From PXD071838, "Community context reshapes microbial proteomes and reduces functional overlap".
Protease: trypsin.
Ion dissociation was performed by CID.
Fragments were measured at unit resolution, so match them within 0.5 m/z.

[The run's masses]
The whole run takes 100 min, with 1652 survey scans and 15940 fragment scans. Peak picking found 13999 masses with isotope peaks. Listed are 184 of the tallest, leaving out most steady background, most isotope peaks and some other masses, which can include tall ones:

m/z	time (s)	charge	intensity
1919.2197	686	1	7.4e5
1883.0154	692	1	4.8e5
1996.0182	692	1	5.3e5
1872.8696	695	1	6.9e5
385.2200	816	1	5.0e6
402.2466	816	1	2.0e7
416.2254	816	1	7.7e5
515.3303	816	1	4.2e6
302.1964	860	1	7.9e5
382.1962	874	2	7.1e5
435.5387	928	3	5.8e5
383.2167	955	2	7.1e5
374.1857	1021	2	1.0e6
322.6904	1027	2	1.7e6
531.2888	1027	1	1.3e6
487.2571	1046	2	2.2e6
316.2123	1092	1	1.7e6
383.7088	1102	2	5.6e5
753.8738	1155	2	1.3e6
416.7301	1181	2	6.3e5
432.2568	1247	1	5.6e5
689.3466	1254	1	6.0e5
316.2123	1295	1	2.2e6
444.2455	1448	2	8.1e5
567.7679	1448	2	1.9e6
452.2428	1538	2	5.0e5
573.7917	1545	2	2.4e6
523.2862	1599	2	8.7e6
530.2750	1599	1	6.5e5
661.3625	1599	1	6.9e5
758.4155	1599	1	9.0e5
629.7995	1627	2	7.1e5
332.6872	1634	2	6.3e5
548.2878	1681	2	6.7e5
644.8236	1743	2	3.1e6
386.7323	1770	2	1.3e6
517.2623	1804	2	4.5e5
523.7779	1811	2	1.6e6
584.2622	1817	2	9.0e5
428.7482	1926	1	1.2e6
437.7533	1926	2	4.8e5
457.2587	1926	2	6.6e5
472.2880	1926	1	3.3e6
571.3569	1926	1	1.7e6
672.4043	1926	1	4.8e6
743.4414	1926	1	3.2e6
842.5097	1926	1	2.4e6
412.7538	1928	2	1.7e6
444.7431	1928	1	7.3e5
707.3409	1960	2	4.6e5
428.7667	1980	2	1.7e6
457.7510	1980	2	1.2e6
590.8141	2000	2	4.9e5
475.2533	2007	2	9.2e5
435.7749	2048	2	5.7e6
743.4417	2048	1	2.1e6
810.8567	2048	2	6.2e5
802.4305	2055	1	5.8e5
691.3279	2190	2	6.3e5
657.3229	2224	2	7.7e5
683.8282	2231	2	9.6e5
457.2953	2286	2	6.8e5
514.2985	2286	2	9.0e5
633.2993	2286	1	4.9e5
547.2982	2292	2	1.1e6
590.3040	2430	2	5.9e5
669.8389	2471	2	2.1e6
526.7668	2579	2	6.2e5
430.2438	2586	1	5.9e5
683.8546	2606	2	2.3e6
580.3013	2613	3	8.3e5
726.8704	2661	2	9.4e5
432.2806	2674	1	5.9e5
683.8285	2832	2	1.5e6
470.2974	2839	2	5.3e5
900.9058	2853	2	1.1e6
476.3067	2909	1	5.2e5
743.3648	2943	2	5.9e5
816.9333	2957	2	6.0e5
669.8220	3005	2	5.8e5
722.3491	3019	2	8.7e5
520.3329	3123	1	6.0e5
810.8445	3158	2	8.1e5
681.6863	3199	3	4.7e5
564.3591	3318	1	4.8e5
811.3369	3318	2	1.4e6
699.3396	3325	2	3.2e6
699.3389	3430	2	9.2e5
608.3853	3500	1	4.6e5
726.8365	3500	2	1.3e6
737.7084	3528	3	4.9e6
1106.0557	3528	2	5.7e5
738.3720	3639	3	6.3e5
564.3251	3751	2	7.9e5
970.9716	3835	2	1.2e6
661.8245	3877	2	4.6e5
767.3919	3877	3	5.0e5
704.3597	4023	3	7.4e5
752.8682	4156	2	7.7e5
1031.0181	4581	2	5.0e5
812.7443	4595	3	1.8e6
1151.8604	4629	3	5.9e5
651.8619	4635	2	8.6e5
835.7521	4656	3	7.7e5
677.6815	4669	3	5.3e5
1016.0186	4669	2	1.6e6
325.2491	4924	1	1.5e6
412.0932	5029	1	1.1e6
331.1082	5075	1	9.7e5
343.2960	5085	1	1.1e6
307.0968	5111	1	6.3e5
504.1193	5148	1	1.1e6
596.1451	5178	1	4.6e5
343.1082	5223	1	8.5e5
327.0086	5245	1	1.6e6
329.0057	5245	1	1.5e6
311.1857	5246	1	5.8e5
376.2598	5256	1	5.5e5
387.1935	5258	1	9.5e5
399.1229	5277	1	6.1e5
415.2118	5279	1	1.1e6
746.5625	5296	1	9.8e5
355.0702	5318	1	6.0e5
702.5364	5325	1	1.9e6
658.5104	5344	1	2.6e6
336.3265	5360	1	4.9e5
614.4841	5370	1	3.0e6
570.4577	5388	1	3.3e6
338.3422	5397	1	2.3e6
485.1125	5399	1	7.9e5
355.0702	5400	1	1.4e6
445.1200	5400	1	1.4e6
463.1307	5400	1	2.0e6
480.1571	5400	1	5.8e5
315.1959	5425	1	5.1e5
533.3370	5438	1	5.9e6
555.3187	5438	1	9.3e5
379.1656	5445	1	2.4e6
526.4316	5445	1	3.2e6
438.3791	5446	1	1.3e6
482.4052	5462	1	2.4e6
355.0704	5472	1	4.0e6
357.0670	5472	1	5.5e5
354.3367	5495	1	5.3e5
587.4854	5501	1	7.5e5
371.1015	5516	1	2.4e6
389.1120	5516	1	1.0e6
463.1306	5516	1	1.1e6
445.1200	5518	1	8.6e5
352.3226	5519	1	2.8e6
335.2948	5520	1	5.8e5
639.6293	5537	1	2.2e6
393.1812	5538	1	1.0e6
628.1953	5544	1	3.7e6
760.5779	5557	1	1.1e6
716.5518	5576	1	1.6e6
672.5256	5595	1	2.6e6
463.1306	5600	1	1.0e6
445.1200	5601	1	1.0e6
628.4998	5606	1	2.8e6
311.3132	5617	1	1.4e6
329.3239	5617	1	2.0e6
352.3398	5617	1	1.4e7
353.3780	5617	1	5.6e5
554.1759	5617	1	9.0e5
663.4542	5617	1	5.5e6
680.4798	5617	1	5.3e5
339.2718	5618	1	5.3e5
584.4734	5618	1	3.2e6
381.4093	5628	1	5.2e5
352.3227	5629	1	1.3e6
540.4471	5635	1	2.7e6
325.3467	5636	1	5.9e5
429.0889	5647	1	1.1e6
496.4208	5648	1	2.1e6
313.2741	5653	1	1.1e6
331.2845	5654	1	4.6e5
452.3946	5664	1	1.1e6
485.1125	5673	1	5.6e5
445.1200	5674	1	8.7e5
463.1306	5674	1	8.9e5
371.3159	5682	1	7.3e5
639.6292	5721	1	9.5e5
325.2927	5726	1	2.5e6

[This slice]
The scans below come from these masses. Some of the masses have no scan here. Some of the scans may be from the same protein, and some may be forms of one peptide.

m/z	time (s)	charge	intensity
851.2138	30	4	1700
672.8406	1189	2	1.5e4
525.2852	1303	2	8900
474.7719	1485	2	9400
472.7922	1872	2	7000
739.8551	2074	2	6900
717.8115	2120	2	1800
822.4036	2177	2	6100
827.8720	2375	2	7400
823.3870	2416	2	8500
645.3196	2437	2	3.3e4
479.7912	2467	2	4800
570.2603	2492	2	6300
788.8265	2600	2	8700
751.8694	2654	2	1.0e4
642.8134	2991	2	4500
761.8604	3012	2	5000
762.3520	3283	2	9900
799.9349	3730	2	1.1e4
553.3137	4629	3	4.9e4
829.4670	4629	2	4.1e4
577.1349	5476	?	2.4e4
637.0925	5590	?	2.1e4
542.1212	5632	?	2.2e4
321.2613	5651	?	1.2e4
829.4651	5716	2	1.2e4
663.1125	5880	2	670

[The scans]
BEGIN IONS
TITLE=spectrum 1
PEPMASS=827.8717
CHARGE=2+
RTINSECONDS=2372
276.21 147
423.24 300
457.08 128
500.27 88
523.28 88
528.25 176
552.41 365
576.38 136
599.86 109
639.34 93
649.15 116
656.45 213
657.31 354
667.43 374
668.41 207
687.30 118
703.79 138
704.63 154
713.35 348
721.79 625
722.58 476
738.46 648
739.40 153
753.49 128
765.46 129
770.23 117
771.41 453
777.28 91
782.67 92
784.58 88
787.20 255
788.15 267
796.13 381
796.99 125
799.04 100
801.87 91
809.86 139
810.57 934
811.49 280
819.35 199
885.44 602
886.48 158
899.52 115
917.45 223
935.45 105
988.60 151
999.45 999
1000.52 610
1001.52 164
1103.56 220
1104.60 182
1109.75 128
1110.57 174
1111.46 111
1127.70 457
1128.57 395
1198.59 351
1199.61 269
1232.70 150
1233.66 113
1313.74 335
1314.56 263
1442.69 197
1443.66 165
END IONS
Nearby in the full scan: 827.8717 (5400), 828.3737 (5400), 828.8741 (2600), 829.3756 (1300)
What it could be:
1. IVEDAQNM(ox)ADEFTR 0.99
Peak annotations:
- 276.21: y2+
- 423.24: y3+
- 500.27: y8++ or a5+
- 528.25: b5+
- 552.41: y4+
- 599.86: y10++
- 639.34: b6-NH3+
- 656.45: b6+
- 657.31: y11++
- 667.43: y5+
- 668.41: y5+ M+1
- 721.79: y12++
- 738.46: y6+
- 739.40: y6+ M+1
- 753.49: b7-NH3+
- 771.41: y13++
- 885.44: y7+
- 886.48: y7+ M+1
- 899.52: b8-H2O+
- 917.45: b8+
- 988.60: b9+
- 999.45: y8+
- 1000.52: y8+ M+1
- 1103.56: b10+
- 1104.60: b10+ M+1
- 1110.57: y9-NH3+
- 1111.46: y9-NH3+ M+1
- 1127.70: y9+
- 1128.57: y9+ M+1
- 1198.59: y10+
- 1199.61: y10+ M+1
- 1232.70: b11+
- 1233.66: b11+ M+1
- 1313.74: y11+
- 1314.56: y11+ M+1
- 1442.69: y12+
- 1443.66: y12+ M+1

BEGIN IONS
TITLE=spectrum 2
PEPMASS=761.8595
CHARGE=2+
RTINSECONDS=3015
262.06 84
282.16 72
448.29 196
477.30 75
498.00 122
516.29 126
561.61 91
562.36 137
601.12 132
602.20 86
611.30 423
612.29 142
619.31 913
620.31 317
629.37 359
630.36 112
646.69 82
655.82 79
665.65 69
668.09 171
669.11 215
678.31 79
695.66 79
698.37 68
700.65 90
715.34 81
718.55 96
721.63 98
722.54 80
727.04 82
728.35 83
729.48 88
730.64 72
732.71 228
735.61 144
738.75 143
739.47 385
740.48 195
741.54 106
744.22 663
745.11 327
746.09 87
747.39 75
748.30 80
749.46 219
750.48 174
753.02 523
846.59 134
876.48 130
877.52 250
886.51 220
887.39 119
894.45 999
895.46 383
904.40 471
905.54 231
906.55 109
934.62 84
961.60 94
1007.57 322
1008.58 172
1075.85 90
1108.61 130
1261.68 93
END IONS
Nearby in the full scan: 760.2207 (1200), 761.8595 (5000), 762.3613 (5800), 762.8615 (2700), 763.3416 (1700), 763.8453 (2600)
What it could be:
1. GLDETIQFGNGESR 0.99
Peak annotations:
- 262.06: y2+
- 448.29: y4+
- 516.29: b5+
- 562.36: y5+
- 611.30: b6-H2O+
- 612.29: b6-H2O+ M+1
- 619.31: y6+
- 620.31: y6+ M+1
- 629.37: b6+
- 630.36: b6+ M+1
- 739.47: b7-H2O+
- 740.48: b7-H2O+ M+1
- 748.30: y7-H2O+
- 753.02: parent-H2O++
- 876.48: y8-H2O+ or a8+
- 886.51: b8-H2O+
- 887.39: b8-H2O+ M+1
- 894.45: y8+
- 895.46: y8+ M+1
- 904.40: b8+
- 905.54: b8+ M+1
- 961.60: b9+
- 1007.57: y9+
- 1008.58: y9+ M+1
- 1108.61: y10+
- 1261.68: b12+

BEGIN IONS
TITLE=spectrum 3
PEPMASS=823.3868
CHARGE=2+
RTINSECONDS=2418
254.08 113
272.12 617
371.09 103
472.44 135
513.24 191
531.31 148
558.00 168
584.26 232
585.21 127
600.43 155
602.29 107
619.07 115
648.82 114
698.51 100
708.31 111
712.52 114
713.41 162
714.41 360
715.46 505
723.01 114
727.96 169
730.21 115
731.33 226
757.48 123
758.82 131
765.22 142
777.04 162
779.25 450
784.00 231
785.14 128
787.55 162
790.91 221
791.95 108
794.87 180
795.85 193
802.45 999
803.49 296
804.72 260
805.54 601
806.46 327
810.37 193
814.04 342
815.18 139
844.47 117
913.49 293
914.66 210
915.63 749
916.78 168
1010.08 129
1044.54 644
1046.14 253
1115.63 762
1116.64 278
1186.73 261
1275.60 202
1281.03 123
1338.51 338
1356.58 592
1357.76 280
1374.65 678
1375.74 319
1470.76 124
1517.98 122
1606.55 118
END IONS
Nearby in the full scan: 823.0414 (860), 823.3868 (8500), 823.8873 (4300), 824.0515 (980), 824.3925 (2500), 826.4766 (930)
What it could be:
1. EDNTAAEISDQTVPR 0.99
Peak annotations:
- 272.12: y2+
- 472.44: y4+
- 513.24: b5-H2O+
- 531.31: b5+
- 584.26: b6-H2O+
- 600.43: y5+
- 602.29: b6+
- 713.41: b7-H2O+
- 715.46: y6+
- 731.33: b7+
- 758.82: y14++
- 802.45: y7+
- 803.49: y7+ M+1
- 814.04: parent-H2O++
- 844.47: b8+
- 913.49: b9-H2O+
- 914.66: b9-H2O+ M+1
- 915.63: y8+
- 916.78: y8+ M+1
- 1044.54: y9+
- 1115.63: y10+
- 1116.64: y10+ M+1
- 1186.73: y11+
- 1275.60: b12+
- 1356.58: b13-H2O+
- 1357.76: b13-H2O+ M+1
- 1374.65: b13+
- 1375.74: b13+ M+1

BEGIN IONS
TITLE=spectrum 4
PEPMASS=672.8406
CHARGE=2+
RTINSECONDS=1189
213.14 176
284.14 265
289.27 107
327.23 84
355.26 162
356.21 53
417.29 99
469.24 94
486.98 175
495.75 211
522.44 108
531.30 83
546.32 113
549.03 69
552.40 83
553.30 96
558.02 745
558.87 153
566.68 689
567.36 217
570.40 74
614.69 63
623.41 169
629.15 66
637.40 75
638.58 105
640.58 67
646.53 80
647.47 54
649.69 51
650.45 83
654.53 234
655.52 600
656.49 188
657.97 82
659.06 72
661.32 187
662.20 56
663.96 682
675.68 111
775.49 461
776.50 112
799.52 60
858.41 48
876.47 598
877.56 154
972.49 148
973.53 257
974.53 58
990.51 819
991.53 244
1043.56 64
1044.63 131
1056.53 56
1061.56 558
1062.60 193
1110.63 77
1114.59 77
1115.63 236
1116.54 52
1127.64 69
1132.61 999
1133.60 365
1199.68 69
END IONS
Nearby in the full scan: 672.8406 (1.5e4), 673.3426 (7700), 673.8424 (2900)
What it could be:
1. VIAANTNDEGAAAK 0.99
Peak annotations:
- 213.14: b2+
- 284.14: b3+
- 289.27: y3+
- 327.23: a4+
- 355.26: b4+
- 356.21: b4+ M+1
- 417.29: y5+
- 469.24: b5+
- 486.98: y10-H2O++
- 495.75: y10++
- 522.44: y11-H2O++
- 531.30: y11++
- 546.32: y6+
- 552.40: b6-H2O+
- 553.30: b6-NH3+
- 558.02: y12-H2O++
- 566.68: y12++
- 570.40: b6+
- 623.41: y13++
- 661.32: y7+
- 662.20: y7+ M+1
- 663.96: parent-H2O++
- 775.49: y8+
- 776.50: y8+ M+1
- 799.52: b8+
- 858.41: y9-H2O+
- 876.47: y9+
- 877.56: y9+ M+1
- 972.49: y10-H2O+
- 973.53: y10-NH3+
- 974.53: y10-NH3+ M+1
- 990.51: y10+
- 991.53: y10+ M+1
- 1043.56: y11-H2O+
- 1056.53: b11+
- 1061.56: y11+
- 1062.60: y11+ M+1
- 1110.63: b12-NH3+
- 1114.59: y12-H2O+
- 1115.63: y12-NH3+
- 1116.54: y12-NH3+ M+1
- 1127.64: b12+
- 1132.61: y12+
- 1133.60: y12+ M+1

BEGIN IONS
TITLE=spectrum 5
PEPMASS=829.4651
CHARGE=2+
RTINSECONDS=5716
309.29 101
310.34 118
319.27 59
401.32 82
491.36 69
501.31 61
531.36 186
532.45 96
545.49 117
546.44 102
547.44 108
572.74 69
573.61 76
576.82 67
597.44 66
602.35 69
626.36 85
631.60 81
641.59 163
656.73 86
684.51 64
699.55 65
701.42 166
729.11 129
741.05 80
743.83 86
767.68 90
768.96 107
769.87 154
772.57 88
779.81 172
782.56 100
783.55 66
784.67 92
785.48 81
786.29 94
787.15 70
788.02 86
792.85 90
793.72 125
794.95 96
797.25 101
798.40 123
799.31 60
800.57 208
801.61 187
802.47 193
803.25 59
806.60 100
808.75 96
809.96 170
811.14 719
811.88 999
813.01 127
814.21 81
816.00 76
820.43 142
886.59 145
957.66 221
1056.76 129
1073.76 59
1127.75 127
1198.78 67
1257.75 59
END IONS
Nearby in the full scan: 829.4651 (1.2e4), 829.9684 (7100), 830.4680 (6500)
What it could be:
1. AQFLAAVADADALIIR 0.99
Peak annotations:
- 319.27: a3+
- 401.32: y3+
- 531.36: b5+
- 602.35: b6+
- 656.73: y13++
- 684.51: b7-NH3+
- 701.42: b7+
- 772.57: b8+
- 820.43: parent-H2O++
- 886.59: y8+
- 957.66: y9+
- 1056.76: y10+
- 1073.76: b11+
- 1127.75: y11+
- 1198.78: y12+
- 1257.75: b13+

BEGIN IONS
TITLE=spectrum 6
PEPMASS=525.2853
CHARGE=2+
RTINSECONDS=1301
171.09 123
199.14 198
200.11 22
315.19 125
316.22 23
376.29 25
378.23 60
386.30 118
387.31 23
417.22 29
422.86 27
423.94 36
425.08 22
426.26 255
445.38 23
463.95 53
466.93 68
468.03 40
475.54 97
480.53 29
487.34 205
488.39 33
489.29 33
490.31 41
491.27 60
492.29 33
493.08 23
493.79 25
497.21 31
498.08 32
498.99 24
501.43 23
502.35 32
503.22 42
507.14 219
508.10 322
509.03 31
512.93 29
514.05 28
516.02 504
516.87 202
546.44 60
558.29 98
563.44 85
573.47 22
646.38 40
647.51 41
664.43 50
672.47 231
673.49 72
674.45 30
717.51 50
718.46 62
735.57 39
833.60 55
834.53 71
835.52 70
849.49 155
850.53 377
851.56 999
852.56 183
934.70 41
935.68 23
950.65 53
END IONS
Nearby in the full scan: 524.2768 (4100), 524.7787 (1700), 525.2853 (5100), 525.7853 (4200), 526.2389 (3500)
What it could be: none found

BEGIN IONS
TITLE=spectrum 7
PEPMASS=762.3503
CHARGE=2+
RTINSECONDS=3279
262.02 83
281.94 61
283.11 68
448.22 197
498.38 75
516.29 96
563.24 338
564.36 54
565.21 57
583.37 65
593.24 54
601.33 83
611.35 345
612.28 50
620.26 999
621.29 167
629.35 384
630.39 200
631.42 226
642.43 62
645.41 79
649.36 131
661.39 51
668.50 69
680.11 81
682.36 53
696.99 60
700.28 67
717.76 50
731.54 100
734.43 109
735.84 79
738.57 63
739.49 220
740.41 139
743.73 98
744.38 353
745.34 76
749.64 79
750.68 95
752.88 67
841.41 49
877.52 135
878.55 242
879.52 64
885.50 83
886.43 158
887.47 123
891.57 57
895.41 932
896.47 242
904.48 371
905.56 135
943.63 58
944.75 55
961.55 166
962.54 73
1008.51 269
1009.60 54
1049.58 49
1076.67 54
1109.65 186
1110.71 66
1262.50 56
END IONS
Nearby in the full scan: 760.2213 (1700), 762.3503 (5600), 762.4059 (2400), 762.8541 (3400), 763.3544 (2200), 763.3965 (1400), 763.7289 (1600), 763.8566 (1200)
Compared with scan 2, the neutral mass is about 0.98 Da heavier. Shared peaks include that scan's b5+, b6+, b8+, b9+ and y4+.
What it could be:
1. GLDETIQFGN(deam)GESR 0.99
Peak annotations:
- 448.22: y4+
- 498.38: b5-H2O+
- 516.29: b5+
- 563.24: y5+
- 564.36: y5+ M+1
- 601.33: a6+
- 611.35: b6-H2O+
- 620.26: y6+
- 621.29: y6+ M+1
- 629.35: b6+
- 630.39: b6+ M+1
- 739.49: b7-H2O+
- 886.43: b8-H2O+
- 895.41: y8+
- 896.47: y8+ M+1
- 904.48: b8+
- 905.56: b8+ M+1
- 943.63: b9-H2O+
- 961.55: b9+
- 962.54: b9+ M+1
- 1008.51: y9+
- 1009.60: y9+ M+1
- 1109.65: y10+
- 1110.71: y10+ M+1
- 1262.50: b12+

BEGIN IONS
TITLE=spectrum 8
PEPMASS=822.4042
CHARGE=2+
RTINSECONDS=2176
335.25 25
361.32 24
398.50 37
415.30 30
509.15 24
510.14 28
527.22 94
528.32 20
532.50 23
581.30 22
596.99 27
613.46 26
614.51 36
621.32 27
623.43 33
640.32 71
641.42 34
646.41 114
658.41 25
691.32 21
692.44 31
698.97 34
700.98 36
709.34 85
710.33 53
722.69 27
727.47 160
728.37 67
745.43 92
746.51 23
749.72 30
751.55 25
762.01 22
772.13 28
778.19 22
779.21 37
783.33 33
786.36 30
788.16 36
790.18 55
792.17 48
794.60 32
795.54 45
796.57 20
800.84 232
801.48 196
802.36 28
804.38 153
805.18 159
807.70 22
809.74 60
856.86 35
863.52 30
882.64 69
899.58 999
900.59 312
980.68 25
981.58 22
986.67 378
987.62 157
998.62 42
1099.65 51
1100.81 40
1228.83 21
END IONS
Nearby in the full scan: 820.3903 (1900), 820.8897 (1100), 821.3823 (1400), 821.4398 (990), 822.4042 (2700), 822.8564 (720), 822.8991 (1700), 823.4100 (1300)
What it could be: no peptide assigned

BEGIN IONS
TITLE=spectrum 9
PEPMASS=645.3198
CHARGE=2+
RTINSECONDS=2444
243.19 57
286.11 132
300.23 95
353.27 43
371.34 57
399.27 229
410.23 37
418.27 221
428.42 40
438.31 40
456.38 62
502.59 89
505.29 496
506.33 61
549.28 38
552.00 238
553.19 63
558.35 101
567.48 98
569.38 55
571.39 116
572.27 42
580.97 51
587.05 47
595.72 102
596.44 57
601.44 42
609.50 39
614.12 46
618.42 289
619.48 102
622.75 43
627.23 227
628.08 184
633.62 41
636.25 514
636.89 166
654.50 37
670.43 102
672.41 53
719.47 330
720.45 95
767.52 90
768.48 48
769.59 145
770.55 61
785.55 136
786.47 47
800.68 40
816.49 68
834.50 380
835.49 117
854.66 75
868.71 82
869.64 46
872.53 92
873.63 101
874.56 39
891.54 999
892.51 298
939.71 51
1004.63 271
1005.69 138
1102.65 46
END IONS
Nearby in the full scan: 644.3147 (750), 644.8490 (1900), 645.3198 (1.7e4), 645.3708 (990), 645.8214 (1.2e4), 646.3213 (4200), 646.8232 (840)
What it could be:
1. VGELGDTLSGGER 0.99
Peak annotations:
- 286.11: b3+
- 371.34: a4+
- 399.27: b4+
- 418.27: y4+
- 428.42: a5+
- 438.31: b5-H2O+
- 456.38: b5+
- 505.29: y5+
- 506.33: y5+ M+1
- 567.48: y11++
- 571.39: b6+
- 572.27: b6+ M+1
- 601.44: y6-NH3+
- 618.42: y6+
- 619.48: y6+ M+1
- 636.25: parent-H2O++
- 654.50: b7-H2O+
- 672.41: b7+
- 719.47: y7+
- 720.45: y7+ M+1
- 767.52: b8-H2O+
- 768.48: b8-H2O+ M+1
- 785.55: b8+
- 786.47: b8+ M+1
- 816.49: y8-H2O+
- 834.50: y8+
- 835.49: y8+ M+1
- 854.66: b9-H2O+
- 872.53: b9+
- 891.54: y9+
- 892.51: y9+ M+1
- 1004.63: y10+
- 1005.69: y10+ M+1

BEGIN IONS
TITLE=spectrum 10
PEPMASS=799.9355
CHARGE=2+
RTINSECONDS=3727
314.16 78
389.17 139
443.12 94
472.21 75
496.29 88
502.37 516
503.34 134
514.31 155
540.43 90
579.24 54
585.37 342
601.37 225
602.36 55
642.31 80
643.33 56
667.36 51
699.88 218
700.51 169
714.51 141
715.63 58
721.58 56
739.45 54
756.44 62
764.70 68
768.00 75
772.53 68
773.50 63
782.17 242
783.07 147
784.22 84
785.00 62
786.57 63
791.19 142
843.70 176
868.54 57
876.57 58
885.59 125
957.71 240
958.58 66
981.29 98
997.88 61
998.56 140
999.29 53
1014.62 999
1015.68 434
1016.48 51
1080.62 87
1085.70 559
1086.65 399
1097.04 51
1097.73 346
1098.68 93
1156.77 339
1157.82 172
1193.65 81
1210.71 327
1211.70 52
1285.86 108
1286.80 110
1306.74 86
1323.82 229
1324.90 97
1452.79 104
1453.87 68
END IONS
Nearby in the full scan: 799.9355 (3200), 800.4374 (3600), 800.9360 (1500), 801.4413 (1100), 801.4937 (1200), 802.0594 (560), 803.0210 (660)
What it could be:
1. AEIEAAGNELVLLEK 0.99
Peak annotations:
- 314.16: b3+
- 389.17: y3+
- 496.29: b5-H2O+
- 502.37: y4+
- 503.34: y4+ M+1
- 514.31: b5+
- 585.37: b6+
- 601.37: y5+
- 602.36: y5+ M+1
- 642.31: b7+
- 699.88: y13++
- 714.51: y6+
- 715.63: y6+ M+1
- 739.45: b8-NH3+
- 756.44: b8+
- 764.70: y14++
- 791.19: parent-H2O++
- 843.70: y7+
- 868.54: b9-NH3+
- 885.59: b9+
- 957.71: y8+
- 958.58: y8+ M+1
- 998.56: b10+
- 1014.62: y9+
- 1015.68: y9+ M+1
- 1080.62: b11-NH3+
- 1085.70: y10+
- 1086.65: y10+ M+1
- 1097.73: b11+
- 1098.68: b11+ M+1
- 1156.77: y11+
- 1157.82: y11+ M+1
- 1193.65: b12-NH3+
- 1210.71: b12+
- 1211.70: b12+ M+1
- 1285.86: y12+
- 1286.80: y12+ M+1
- 1306.74: b13-NH3+
- 1323.82: b13+
- 1324.90: b13+ M+1
- 1452.79: b14+
- 1453.87: b14+ M+1

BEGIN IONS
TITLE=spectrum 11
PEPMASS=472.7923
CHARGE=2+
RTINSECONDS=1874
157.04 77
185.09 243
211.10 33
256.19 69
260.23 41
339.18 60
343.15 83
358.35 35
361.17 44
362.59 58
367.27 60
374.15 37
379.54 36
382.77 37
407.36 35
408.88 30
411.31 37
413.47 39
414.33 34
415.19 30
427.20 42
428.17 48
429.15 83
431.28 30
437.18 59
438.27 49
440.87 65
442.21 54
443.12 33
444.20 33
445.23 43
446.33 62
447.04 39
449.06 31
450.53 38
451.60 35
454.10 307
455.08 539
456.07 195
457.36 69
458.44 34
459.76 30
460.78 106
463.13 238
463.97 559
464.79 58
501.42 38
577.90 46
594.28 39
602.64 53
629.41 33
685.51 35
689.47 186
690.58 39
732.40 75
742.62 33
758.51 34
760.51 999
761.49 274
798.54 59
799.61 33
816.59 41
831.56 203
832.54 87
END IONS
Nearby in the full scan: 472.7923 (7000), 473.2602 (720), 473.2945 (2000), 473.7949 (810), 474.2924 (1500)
What it could be:
1. IAASTQILK 0.99
Peak annotations:
- 185.09: b2+
- 256.19: b3+
- 260.23: y2+
- 343.15: b4+
- 463.97: parent-H2O++
- 501.42: y4+
- 685.51: b7+
- 689.47: y6+
- 690.58: y6+ M+1
- 760.51: y7+
- 761.49: y7+ M+1
- 798.54: b8+
- 799.61: b8+ M+1
- 831.56: y8+
- 832.54: y8+ M+1

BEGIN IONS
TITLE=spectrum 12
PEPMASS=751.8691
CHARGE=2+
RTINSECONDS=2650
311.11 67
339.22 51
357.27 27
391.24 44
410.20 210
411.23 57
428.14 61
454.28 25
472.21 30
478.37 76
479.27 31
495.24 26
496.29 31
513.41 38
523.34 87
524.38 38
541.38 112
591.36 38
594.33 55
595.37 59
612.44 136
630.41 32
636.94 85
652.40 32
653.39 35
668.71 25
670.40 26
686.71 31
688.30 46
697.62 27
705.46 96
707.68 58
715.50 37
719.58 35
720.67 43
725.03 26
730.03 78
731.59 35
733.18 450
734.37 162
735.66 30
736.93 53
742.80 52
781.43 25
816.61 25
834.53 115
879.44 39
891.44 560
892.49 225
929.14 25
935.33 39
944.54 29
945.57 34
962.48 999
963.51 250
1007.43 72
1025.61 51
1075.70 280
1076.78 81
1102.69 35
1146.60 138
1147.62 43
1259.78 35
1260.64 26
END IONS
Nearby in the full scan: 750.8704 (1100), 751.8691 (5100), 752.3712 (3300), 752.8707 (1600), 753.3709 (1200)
What it could be:
1. ENLAIAGENISDEK 0.99
Peak annotations:
- 339.22: b3-H2O+
- 357.27: b3+
- 391.24: y3+
- 410.20: b4-H2O+
- 478.37: y4+
- 479.27: y4+ M+1
- 513.41: a5+
- 523.34: b5-H2O+
- 541.38: b5+
- 591.36: y5+
- 594.33: b6-H2O+
- 595.37: b6-NH3+
- 612.44: b6+
- 630.41: y12++
- 652.40: b7-NH3+
- 688.30: y6-NH3+
- 705.46: y6+
- 781.43: b8-NH3+
- 834.53: y7+
- 891.44: y8+
- 892.49: y8+ M+1
- 944.54: y9-H2O+
- 945.57: y9-NH3+
- 962.48: y9+
- 963.51: y9+ M+1
- 1025.61: b10+
- 1075.70: y10+
- 1076.78: y10+ M+1
- 1146.60: y11+
- 1147.62: y11+ M+1
- 1259.78: y12+
- 1260.64: y12+ M+1

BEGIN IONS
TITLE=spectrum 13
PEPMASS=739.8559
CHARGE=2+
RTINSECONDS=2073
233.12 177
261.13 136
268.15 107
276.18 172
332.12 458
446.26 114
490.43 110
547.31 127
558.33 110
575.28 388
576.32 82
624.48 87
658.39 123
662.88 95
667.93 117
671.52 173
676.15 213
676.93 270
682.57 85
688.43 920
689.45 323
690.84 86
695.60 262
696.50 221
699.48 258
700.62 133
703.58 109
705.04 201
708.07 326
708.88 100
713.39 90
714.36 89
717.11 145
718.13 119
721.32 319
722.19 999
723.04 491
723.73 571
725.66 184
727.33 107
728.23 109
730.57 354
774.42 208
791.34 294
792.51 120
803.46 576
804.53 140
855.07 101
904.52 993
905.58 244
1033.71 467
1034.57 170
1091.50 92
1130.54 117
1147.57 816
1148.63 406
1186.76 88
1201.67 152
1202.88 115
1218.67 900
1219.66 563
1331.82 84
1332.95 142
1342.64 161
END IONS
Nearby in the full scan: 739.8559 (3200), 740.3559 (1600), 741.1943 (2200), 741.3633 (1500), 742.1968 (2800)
What it could be:
1. M(ox)IANETDPTTLEK 0.99
Peak annotations:
- 233.12: a2+
- 261.13: b2+
- 276.18: y2+
- 332.12: b3+
- 446.26: b4+
- 490.43: y4+
- 547.31: a5+
- 558.33: b5-NH3+
- 575.28: b5+
- 576.32: b5+ M+1
- 658.39: b6-H2O+
- 688.43: y6+
- 689.45: y6+ M+1
- 730.57: parent-H2O++
- 774.42: b7-NH3+
- 791.34: b7+
- 792.51: b7+ M+1
- 803.46: y7+
- 804.53: y7+ M+1
- 904.52: y8+
- 905.58: y8+ M+1
- 1033.71: y9+
- 1034.57: y9+ M+1
- 1130.54: y10-NH3+
- 1147.57: y10+
- 1148.63: y10+ M+1
- 1218.67: y11+
- 1219.66: y11+ M+1
- 1331.82: y12+

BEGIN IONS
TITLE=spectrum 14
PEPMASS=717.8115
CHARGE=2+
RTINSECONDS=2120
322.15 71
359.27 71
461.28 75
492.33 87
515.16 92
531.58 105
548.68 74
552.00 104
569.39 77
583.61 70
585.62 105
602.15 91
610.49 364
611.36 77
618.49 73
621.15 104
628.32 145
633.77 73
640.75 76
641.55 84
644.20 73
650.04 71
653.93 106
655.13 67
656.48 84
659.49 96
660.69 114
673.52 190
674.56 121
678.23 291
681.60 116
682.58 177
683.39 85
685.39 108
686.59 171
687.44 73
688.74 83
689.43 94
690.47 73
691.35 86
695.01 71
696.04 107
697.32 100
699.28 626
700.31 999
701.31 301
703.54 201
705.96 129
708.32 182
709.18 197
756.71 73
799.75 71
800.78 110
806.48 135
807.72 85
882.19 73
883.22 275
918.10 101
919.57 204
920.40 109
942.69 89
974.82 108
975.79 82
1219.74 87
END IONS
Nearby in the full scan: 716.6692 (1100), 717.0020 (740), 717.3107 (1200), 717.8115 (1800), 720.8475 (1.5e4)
What it could be:
1. DVDGQLQDASDDR with an M+1 precursor 0.99
Peak annotations:
- 359.27: a4+
- 492.33: y4+
- 515.16: b5+
- 610.49: y11++
- 628.32: b6+
- 678.23: y6+
- 708.32: parent-H2O++
- 806.48: y7+
- 919.57: y8+
- 920.40: y8+ M+1
- 1219.74: y11+

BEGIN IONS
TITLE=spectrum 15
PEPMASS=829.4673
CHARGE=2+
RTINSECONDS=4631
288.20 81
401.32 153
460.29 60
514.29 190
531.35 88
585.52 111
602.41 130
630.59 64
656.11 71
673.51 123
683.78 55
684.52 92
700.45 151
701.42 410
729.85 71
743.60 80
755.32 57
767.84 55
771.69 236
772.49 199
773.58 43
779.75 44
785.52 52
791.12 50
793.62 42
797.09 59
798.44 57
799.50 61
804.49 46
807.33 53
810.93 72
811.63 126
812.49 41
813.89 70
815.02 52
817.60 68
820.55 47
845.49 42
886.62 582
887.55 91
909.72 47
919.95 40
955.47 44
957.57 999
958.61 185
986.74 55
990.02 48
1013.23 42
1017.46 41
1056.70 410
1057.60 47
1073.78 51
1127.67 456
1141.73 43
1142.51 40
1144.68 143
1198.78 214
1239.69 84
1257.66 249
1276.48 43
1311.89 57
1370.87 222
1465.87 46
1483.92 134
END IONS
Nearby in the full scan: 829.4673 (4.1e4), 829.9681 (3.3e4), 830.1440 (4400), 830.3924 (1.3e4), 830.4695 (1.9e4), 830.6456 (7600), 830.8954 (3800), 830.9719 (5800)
The same precursor as scan 5, but 18 min earlier. The peaks in common include that scan's b7+, b13+, y3+, y8+, y9+, y10+, y11+ and y12+.
What it could be:
1. AQFLAAVADADALIIR 0.99
Peak annotations:
- 288.20: y2+
- 401.32: y3+
- 460.29: b4+
- 514.29: b5-NH3+
- 531.35: b5+
- 585.52: y5+
- 602.41: b6+
- 673.51: a7+
- 684.52: b7-NH3+
- 700.45: y6+
- 701.42: b7+
- 771.69: y7+
- 820.55: parent-H2O++
- 886.62: y8+
- 887.55: b9+
- 957.57: y9+
- 958.61: b10+
- 1056.70: y10+
- 1057.60: y10+ M+1
- 1127.67: y11+
- 1144.68: b12+
- 1198.78: y12+
- 1239.69: b13-H2O+
- 1257.66: b13+
- 1311.89: y13+
- 1370.87: b14+
- 1465.87: b15-H2O+
- 1483.92: b15+

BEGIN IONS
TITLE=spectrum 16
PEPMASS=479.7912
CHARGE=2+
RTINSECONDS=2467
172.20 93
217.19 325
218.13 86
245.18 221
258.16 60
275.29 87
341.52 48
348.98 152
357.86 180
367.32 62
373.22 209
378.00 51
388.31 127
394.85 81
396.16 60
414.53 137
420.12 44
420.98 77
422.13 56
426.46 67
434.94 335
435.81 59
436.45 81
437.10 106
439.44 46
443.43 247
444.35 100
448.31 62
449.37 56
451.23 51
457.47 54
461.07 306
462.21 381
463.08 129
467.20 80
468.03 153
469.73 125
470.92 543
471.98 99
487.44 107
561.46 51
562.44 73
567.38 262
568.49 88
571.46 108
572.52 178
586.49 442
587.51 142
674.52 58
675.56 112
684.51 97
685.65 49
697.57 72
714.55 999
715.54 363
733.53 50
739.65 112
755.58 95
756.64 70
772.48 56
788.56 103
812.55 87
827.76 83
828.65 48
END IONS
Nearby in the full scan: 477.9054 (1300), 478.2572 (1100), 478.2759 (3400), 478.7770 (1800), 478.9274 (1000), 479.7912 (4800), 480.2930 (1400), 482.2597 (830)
What it could be:
1. MLQVVLQK 0.99
Peak annotations:
- 217.19: a2+
- 245.18: b2+
- 258.16: y2-NH3+
- 275.29: y2+
- 357.86: y6++
- 373.22: b3+
- 388.31: y3+
- 414.53: y7++
- 470.92: parent-H2O++
- 487.44: y4+
- 571.46: b5+
- 586.49: y5+
- 587.51: y5+ M+1
- 684.51: b6+
- 685.65: b6+ M+1
- 697.57: y6-NH3+
- 714.55: y6+
- 715.54: y6+ M+1
- 812.55: b7+
- 827.76: y7+
- 828.65: y7+ M+1

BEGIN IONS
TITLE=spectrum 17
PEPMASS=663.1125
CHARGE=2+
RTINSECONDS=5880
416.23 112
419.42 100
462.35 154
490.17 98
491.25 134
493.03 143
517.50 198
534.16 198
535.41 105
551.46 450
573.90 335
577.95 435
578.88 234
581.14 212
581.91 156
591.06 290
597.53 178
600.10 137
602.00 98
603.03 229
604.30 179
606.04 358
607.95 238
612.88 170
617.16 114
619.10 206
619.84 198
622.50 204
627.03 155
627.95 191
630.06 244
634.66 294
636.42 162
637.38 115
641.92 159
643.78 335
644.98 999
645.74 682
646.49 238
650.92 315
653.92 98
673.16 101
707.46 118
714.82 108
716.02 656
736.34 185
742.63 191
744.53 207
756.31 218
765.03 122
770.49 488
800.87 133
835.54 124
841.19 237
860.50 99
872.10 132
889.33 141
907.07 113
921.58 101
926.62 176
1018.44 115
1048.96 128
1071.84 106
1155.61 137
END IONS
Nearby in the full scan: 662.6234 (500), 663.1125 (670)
What it could be: no confident match

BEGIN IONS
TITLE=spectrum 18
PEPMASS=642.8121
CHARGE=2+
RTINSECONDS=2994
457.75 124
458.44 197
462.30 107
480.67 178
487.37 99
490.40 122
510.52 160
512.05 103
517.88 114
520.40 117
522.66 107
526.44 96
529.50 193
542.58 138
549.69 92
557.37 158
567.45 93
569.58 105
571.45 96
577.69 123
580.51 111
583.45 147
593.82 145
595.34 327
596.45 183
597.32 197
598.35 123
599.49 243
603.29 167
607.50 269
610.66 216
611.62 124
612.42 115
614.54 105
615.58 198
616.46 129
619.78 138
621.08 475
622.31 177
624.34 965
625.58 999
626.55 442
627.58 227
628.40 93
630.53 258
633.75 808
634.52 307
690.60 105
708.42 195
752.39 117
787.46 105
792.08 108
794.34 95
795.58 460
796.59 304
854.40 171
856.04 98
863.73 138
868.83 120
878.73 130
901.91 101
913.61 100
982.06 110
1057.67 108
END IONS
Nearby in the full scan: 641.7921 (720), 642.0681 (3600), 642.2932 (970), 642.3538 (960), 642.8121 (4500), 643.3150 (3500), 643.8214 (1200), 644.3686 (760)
What it could be: no peptide assigned

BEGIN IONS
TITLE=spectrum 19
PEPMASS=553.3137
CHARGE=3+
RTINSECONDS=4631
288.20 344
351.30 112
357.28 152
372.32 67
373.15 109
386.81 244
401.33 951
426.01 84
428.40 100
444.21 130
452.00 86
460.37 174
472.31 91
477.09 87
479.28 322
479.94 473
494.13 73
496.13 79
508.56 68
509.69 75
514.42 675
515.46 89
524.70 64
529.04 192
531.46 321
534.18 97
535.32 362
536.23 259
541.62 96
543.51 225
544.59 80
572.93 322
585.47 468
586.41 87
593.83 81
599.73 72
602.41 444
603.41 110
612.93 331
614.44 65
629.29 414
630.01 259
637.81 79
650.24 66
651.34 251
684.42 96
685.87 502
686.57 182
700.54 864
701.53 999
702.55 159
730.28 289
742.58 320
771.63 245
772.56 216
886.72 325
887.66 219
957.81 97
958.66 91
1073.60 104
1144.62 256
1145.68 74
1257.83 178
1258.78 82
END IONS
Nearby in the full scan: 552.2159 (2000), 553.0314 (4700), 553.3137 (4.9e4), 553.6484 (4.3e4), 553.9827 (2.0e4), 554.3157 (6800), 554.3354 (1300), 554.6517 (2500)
Same neutral mass as scan 15, in a different charge state and at about the same time. The peaks in common include that scan's b12+, b13+, y2+, y3+, y5+, y6+, y7+ and y8+.
What it could be:
1. AQFLAAVADADALIIR 0.99
Peak annotations:
- 288.20: y2+
- 386.81: b8++
- 401.33: y3+
- 444.21: b9++ or y8++
- 460.37: b4+
- 479.28: y9++
- 514.42: y4+
- 515.46: y4+ M+1
- 529.04: y10++
- 531.46: b5+
- 572.93: b12++
- 585.47: y5+
- 586.41: y5+ M+1
- 599.73: y12++
- 602.41: b6+
- 603.41: b6+ M+1
- 629.29: b13++
- 684.42: b7-NH3+
- 685.87: b14++
- 700.54: y6+
- 701.53: b7+
- 702.55: b7+ M+1
- 730.28: y14++
- 742.58: b15++
- 771.63: y7+
- 886.72: y8+
- 887.66: y8+ M+1
- 1073.60: b11+
- 1144.62: b12+
- 1145.68: b12+ M+1
- 1257.83: b13+
- 1258.78: b13+ M+1

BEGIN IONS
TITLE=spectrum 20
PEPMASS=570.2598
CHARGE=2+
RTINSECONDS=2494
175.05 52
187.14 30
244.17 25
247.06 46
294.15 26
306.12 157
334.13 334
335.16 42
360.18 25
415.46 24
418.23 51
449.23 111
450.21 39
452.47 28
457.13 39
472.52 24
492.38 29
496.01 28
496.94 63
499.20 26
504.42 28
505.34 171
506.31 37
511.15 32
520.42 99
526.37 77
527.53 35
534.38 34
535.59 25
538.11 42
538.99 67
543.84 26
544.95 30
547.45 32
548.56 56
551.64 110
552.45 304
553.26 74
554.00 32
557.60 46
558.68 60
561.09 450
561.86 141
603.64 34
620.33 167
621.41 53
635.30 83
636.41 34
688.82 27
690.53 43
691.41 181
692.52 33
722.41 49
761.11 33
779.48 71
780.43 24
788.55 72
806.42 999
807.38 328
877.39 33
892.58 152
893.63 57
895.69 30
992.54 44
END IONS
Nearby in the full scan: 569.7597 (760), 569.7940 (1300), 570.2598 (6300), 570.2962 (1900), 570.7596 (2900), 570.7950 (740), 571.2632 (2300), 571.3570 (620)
What it could be:
1. FWDADSGSVR 0.99
Peak annotations:
- 306.12: a2+
- 334.13: b2+
- 418.23: y4+
- 449.23: b3+
- 450.21: b3+ M+1
- 505.34: y5+
- 506.31: y5+ M+1
- 520.42: b4+
- 561.09: parent-H2O++
- 620.33: y6+
- 621.41: y6+ M+1
- 635.30: b5+
- 636.41: b5+ M+1
- 691.41: y7+
- 692.52: y7+ M+1
- 722.41: b6+
- 779.48: b7+
- 780.43: b7+ M+1
- 806.42: y8+
- 807.38: y8+ M+1
- 992.54: y9+

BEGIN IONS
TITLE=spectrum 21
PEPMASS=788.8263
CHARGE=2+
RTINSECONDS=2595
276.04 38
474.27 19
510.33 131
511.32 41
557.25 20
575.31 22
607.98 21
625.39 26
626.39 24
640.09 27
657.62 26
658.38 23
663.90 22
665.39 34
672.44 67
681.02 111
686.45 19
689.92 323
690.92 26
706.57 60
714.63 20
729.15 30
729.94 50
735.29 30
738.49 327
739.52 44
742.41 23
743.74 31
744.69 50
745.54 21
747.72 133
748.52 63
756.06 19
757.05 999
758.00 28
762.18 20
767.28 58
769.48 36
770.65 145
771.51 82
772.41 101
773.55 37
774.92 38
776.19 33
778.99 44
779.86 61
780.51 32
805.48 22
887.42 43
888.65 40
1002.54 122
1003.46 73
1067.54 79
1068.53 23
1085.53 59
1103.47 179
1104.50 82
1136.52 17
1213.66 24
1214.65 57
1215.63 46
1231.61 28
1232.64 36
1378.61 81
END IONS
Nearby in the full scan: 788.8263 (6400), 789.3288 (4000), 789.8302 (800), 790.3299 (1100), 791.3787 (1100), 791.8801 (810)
What it could be:
1. TPM(ox)QTDDFDSFEK 0.99
Peak annotations:
- 474.27: b4+
- 510.33: y4+
- 511.32: y4+ M+1
- 557.25: b5-H2O+
- 575.31: b5+
- 625.39: y5+
- 672.44: b6-H2O+
- 681.02: y11-H2O++
- 689.92: y11++
- 738.49: y12++
- 772.41: y6+
- 773.55: y6+ M+1
- 779.86: parent-H2O++
- 805.48: b7+
- 887.42: y7+
- 1002.54: y8+
- 1003.46: y8+ M+1
- 1067.54: b9+
- 1068.53: b9+ M+1
- 1085.53: y9-H2O+
- 1103.47: y9+
- 1104.50: y9+ M+1
- 1136.52: b10-H2O+
- 1231.61: y10+
- 1378.61: y11+

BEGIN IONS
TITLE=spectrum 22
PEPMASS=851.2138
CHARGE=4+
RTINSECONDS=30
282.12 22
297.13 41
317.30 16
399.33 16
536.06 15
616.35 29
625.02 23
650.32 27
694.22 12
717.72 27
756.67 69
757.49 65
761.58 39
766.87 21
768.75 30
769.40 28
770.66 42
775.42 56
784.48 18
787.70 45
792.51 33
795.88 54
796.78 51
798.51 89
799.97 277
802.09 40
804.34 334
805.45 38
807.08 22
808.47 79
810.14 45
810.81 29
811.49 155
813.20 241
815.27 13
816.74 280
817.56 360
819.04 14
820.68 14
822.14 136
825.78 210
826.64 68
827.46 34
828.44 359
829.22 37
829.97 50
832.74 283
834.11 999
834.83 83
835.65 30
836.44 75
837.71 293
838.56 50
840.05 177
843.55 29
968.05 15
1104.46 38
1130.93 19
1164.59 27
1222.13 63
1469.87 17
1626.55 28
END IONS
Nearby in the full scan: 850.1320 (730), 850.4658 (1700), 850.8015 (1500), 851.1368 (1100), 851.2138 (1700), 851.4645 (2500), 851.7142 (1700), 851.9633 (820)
What it could be: no reliable match

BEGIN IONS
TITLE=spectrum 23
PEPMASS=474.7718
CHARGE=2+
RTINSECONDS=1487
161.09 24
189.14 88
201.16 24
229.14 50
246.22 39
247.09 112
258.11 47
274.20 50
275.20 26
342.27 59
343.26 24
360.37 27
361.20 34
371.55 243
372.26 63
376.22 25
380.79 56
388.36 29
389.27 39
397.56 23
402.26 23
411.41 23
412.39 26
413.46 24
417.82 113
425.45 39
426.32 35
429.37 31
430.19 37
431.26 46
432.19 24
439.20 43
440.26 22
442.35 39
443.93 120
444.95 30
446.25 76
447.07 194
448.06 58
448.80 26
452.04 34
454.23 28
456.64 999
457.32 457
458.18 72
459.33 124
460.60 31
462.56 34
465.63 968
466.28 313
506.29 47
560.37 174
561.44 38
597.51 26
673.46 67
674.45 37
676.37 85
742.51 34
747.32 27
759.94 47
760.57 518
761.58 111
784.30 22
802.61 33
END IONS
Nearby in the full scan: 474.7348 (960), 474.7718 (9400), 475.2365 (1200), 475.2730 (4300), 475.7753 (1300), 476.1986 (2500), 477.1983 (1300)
What it could be:
1. STSLTAIQK 0.99
Peak annotations:
- 161.09: a2+
- 189.14: b2+
- 275.20: y2+
- 388.36: y3+
- 389.27: b4+
- 459.33: y4+
- 465.63: parent-H2O++
- 560.37: y5+
- 673.46: y6+
- 674.45: b7+
- 742.51: y7-H2O+
- 760.57: y7+
- 761.58: y7+ M+1
- 802.61: b8+

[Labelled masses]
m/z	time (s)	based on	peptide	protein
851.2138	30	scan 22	not assigned	-
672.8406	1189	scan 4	VIAANTNDEGAAAK	ABC-type transport system involved in cytochrome bd biosynthesis, ATPase and permease components (A0A1M6BIA0)
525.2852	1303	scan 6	not assigned	-
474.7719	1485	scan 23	STSLTAIQK	ABC-type transport system involved in cytochrome bd biosynthesis, ATPase and permease components (A0A1M6BIA0)
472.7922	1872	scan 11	IAASTQILK	MutS domain V (A0A1M5WK65)
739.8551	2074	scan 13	M(ox)IANETDPTTLEK	ABC-type transport system involved in cytochrome bd biosynthesis, ATPase and permease components (A0A1M6BIA0)
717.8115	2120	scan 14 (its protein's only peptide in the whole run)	DVDGQLQDASDDR with an M+1 precursor	atpF (rests on one peptide)
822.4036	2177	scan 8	not assigned	-
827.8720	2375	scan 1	IVEDAQNM(ox)ADEFTR	MutS domain V (A0A1M5WK65)
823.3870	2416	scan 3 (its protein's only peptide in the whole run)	EDNTAAEISDQTVPR	Uncharacterized protein (A0A1M5X4R9) (rests on one peptide)
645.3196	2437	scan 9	VGELGDTLSGGER	ABC-type transport system involved in cytochrome bd biosynthesis, ATPase and permease components (A0A1M6BIA0)
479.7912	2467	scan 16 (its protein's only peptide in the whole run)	MLQVVLQK	Yip1 domain-containing protein (A0A1M6F7M0) (rests on one peptide)
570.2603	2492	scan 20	FWDADSGSVR	ABC-type transport system involved in cytochrome bd biosynthesis, ATPase and permease components (A0A1M6BIA0)
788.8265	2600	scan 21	TPM(ox)QTDDFDSFEK	MutS domain V (A0A1M5WK65)
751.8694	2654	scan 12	ENLAIAGENISDEK	ABC-type transport system involved in cytochrome bd biosynthesis, ATPase and permease components (A0A1M6BIA0)
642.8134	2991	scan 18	not assigned	-
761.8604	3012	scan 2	GLDETIQFGNGESR	ABC-type transport system involved in cytochrome bd biosynthesis, ATPase and permease components (A0A1M6BIA0)
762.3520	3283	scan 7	GLDETIQFGN(deam)GESR	ABC-type transport system involved in cytochrome bd biosynthesis, ATPase and permease components (A0A1M6BIA0)
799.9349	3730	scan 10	AEIEAAGNELVLLEK	D-3-phosphoglycerate dehydrogenase (A0A1H5U2R4)
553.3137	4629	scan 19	AQFLAAVADADALIIR	D-3-phosphoglycerate dehydrogenase (A0A1H5U2R4)
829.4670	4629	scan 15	AQFLAAVADADALIIR	D-3-phosphoglycerate dehydrogenase (A0A1H5U2R4)
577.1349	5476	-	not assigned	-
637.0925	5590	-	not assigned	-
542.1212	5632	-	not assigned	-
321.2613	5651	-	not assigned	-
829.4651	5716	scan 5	AQFLAAVADADALIIR	D-3-phosphoglycerate dehydrogenase (A0A1H5U2R4)
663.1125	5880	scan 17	not assigned	-

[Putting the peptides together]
- Scans 1, 11 and 21: 3 peptides of MutS domain V (SAMN02745229_01046, A0A1M5WK65, Butyrivibrio fibrisolvens). These scans cover residues 105-117, 465-473 and 542-555 of its 561 residues.
- Scans 2, 4, 7, 9, 12, 13, 20 and 23: 7 peptides of ABC-type transport system involved in cytochrome bd biosynthesis, ATPase and permease components (SAMN02745229_03159, A0A1M6BIA0, Butyrivibrio fibrisolvens). These scans cover residues 465-478, 670-683, 973-986, 994-1002, 1152-1174 and 1398-1410 of its 1476 residues.
- Scans 5, 10, 15 and 19: 2 peptides of D-3-phosphoglycerate dehydrogenase (PRMUPPPA20_15680, A0A1H5U2R4, Xylanibacter ruminicola). These scans cover residues 21-35 and 40-55 of its 305 residues.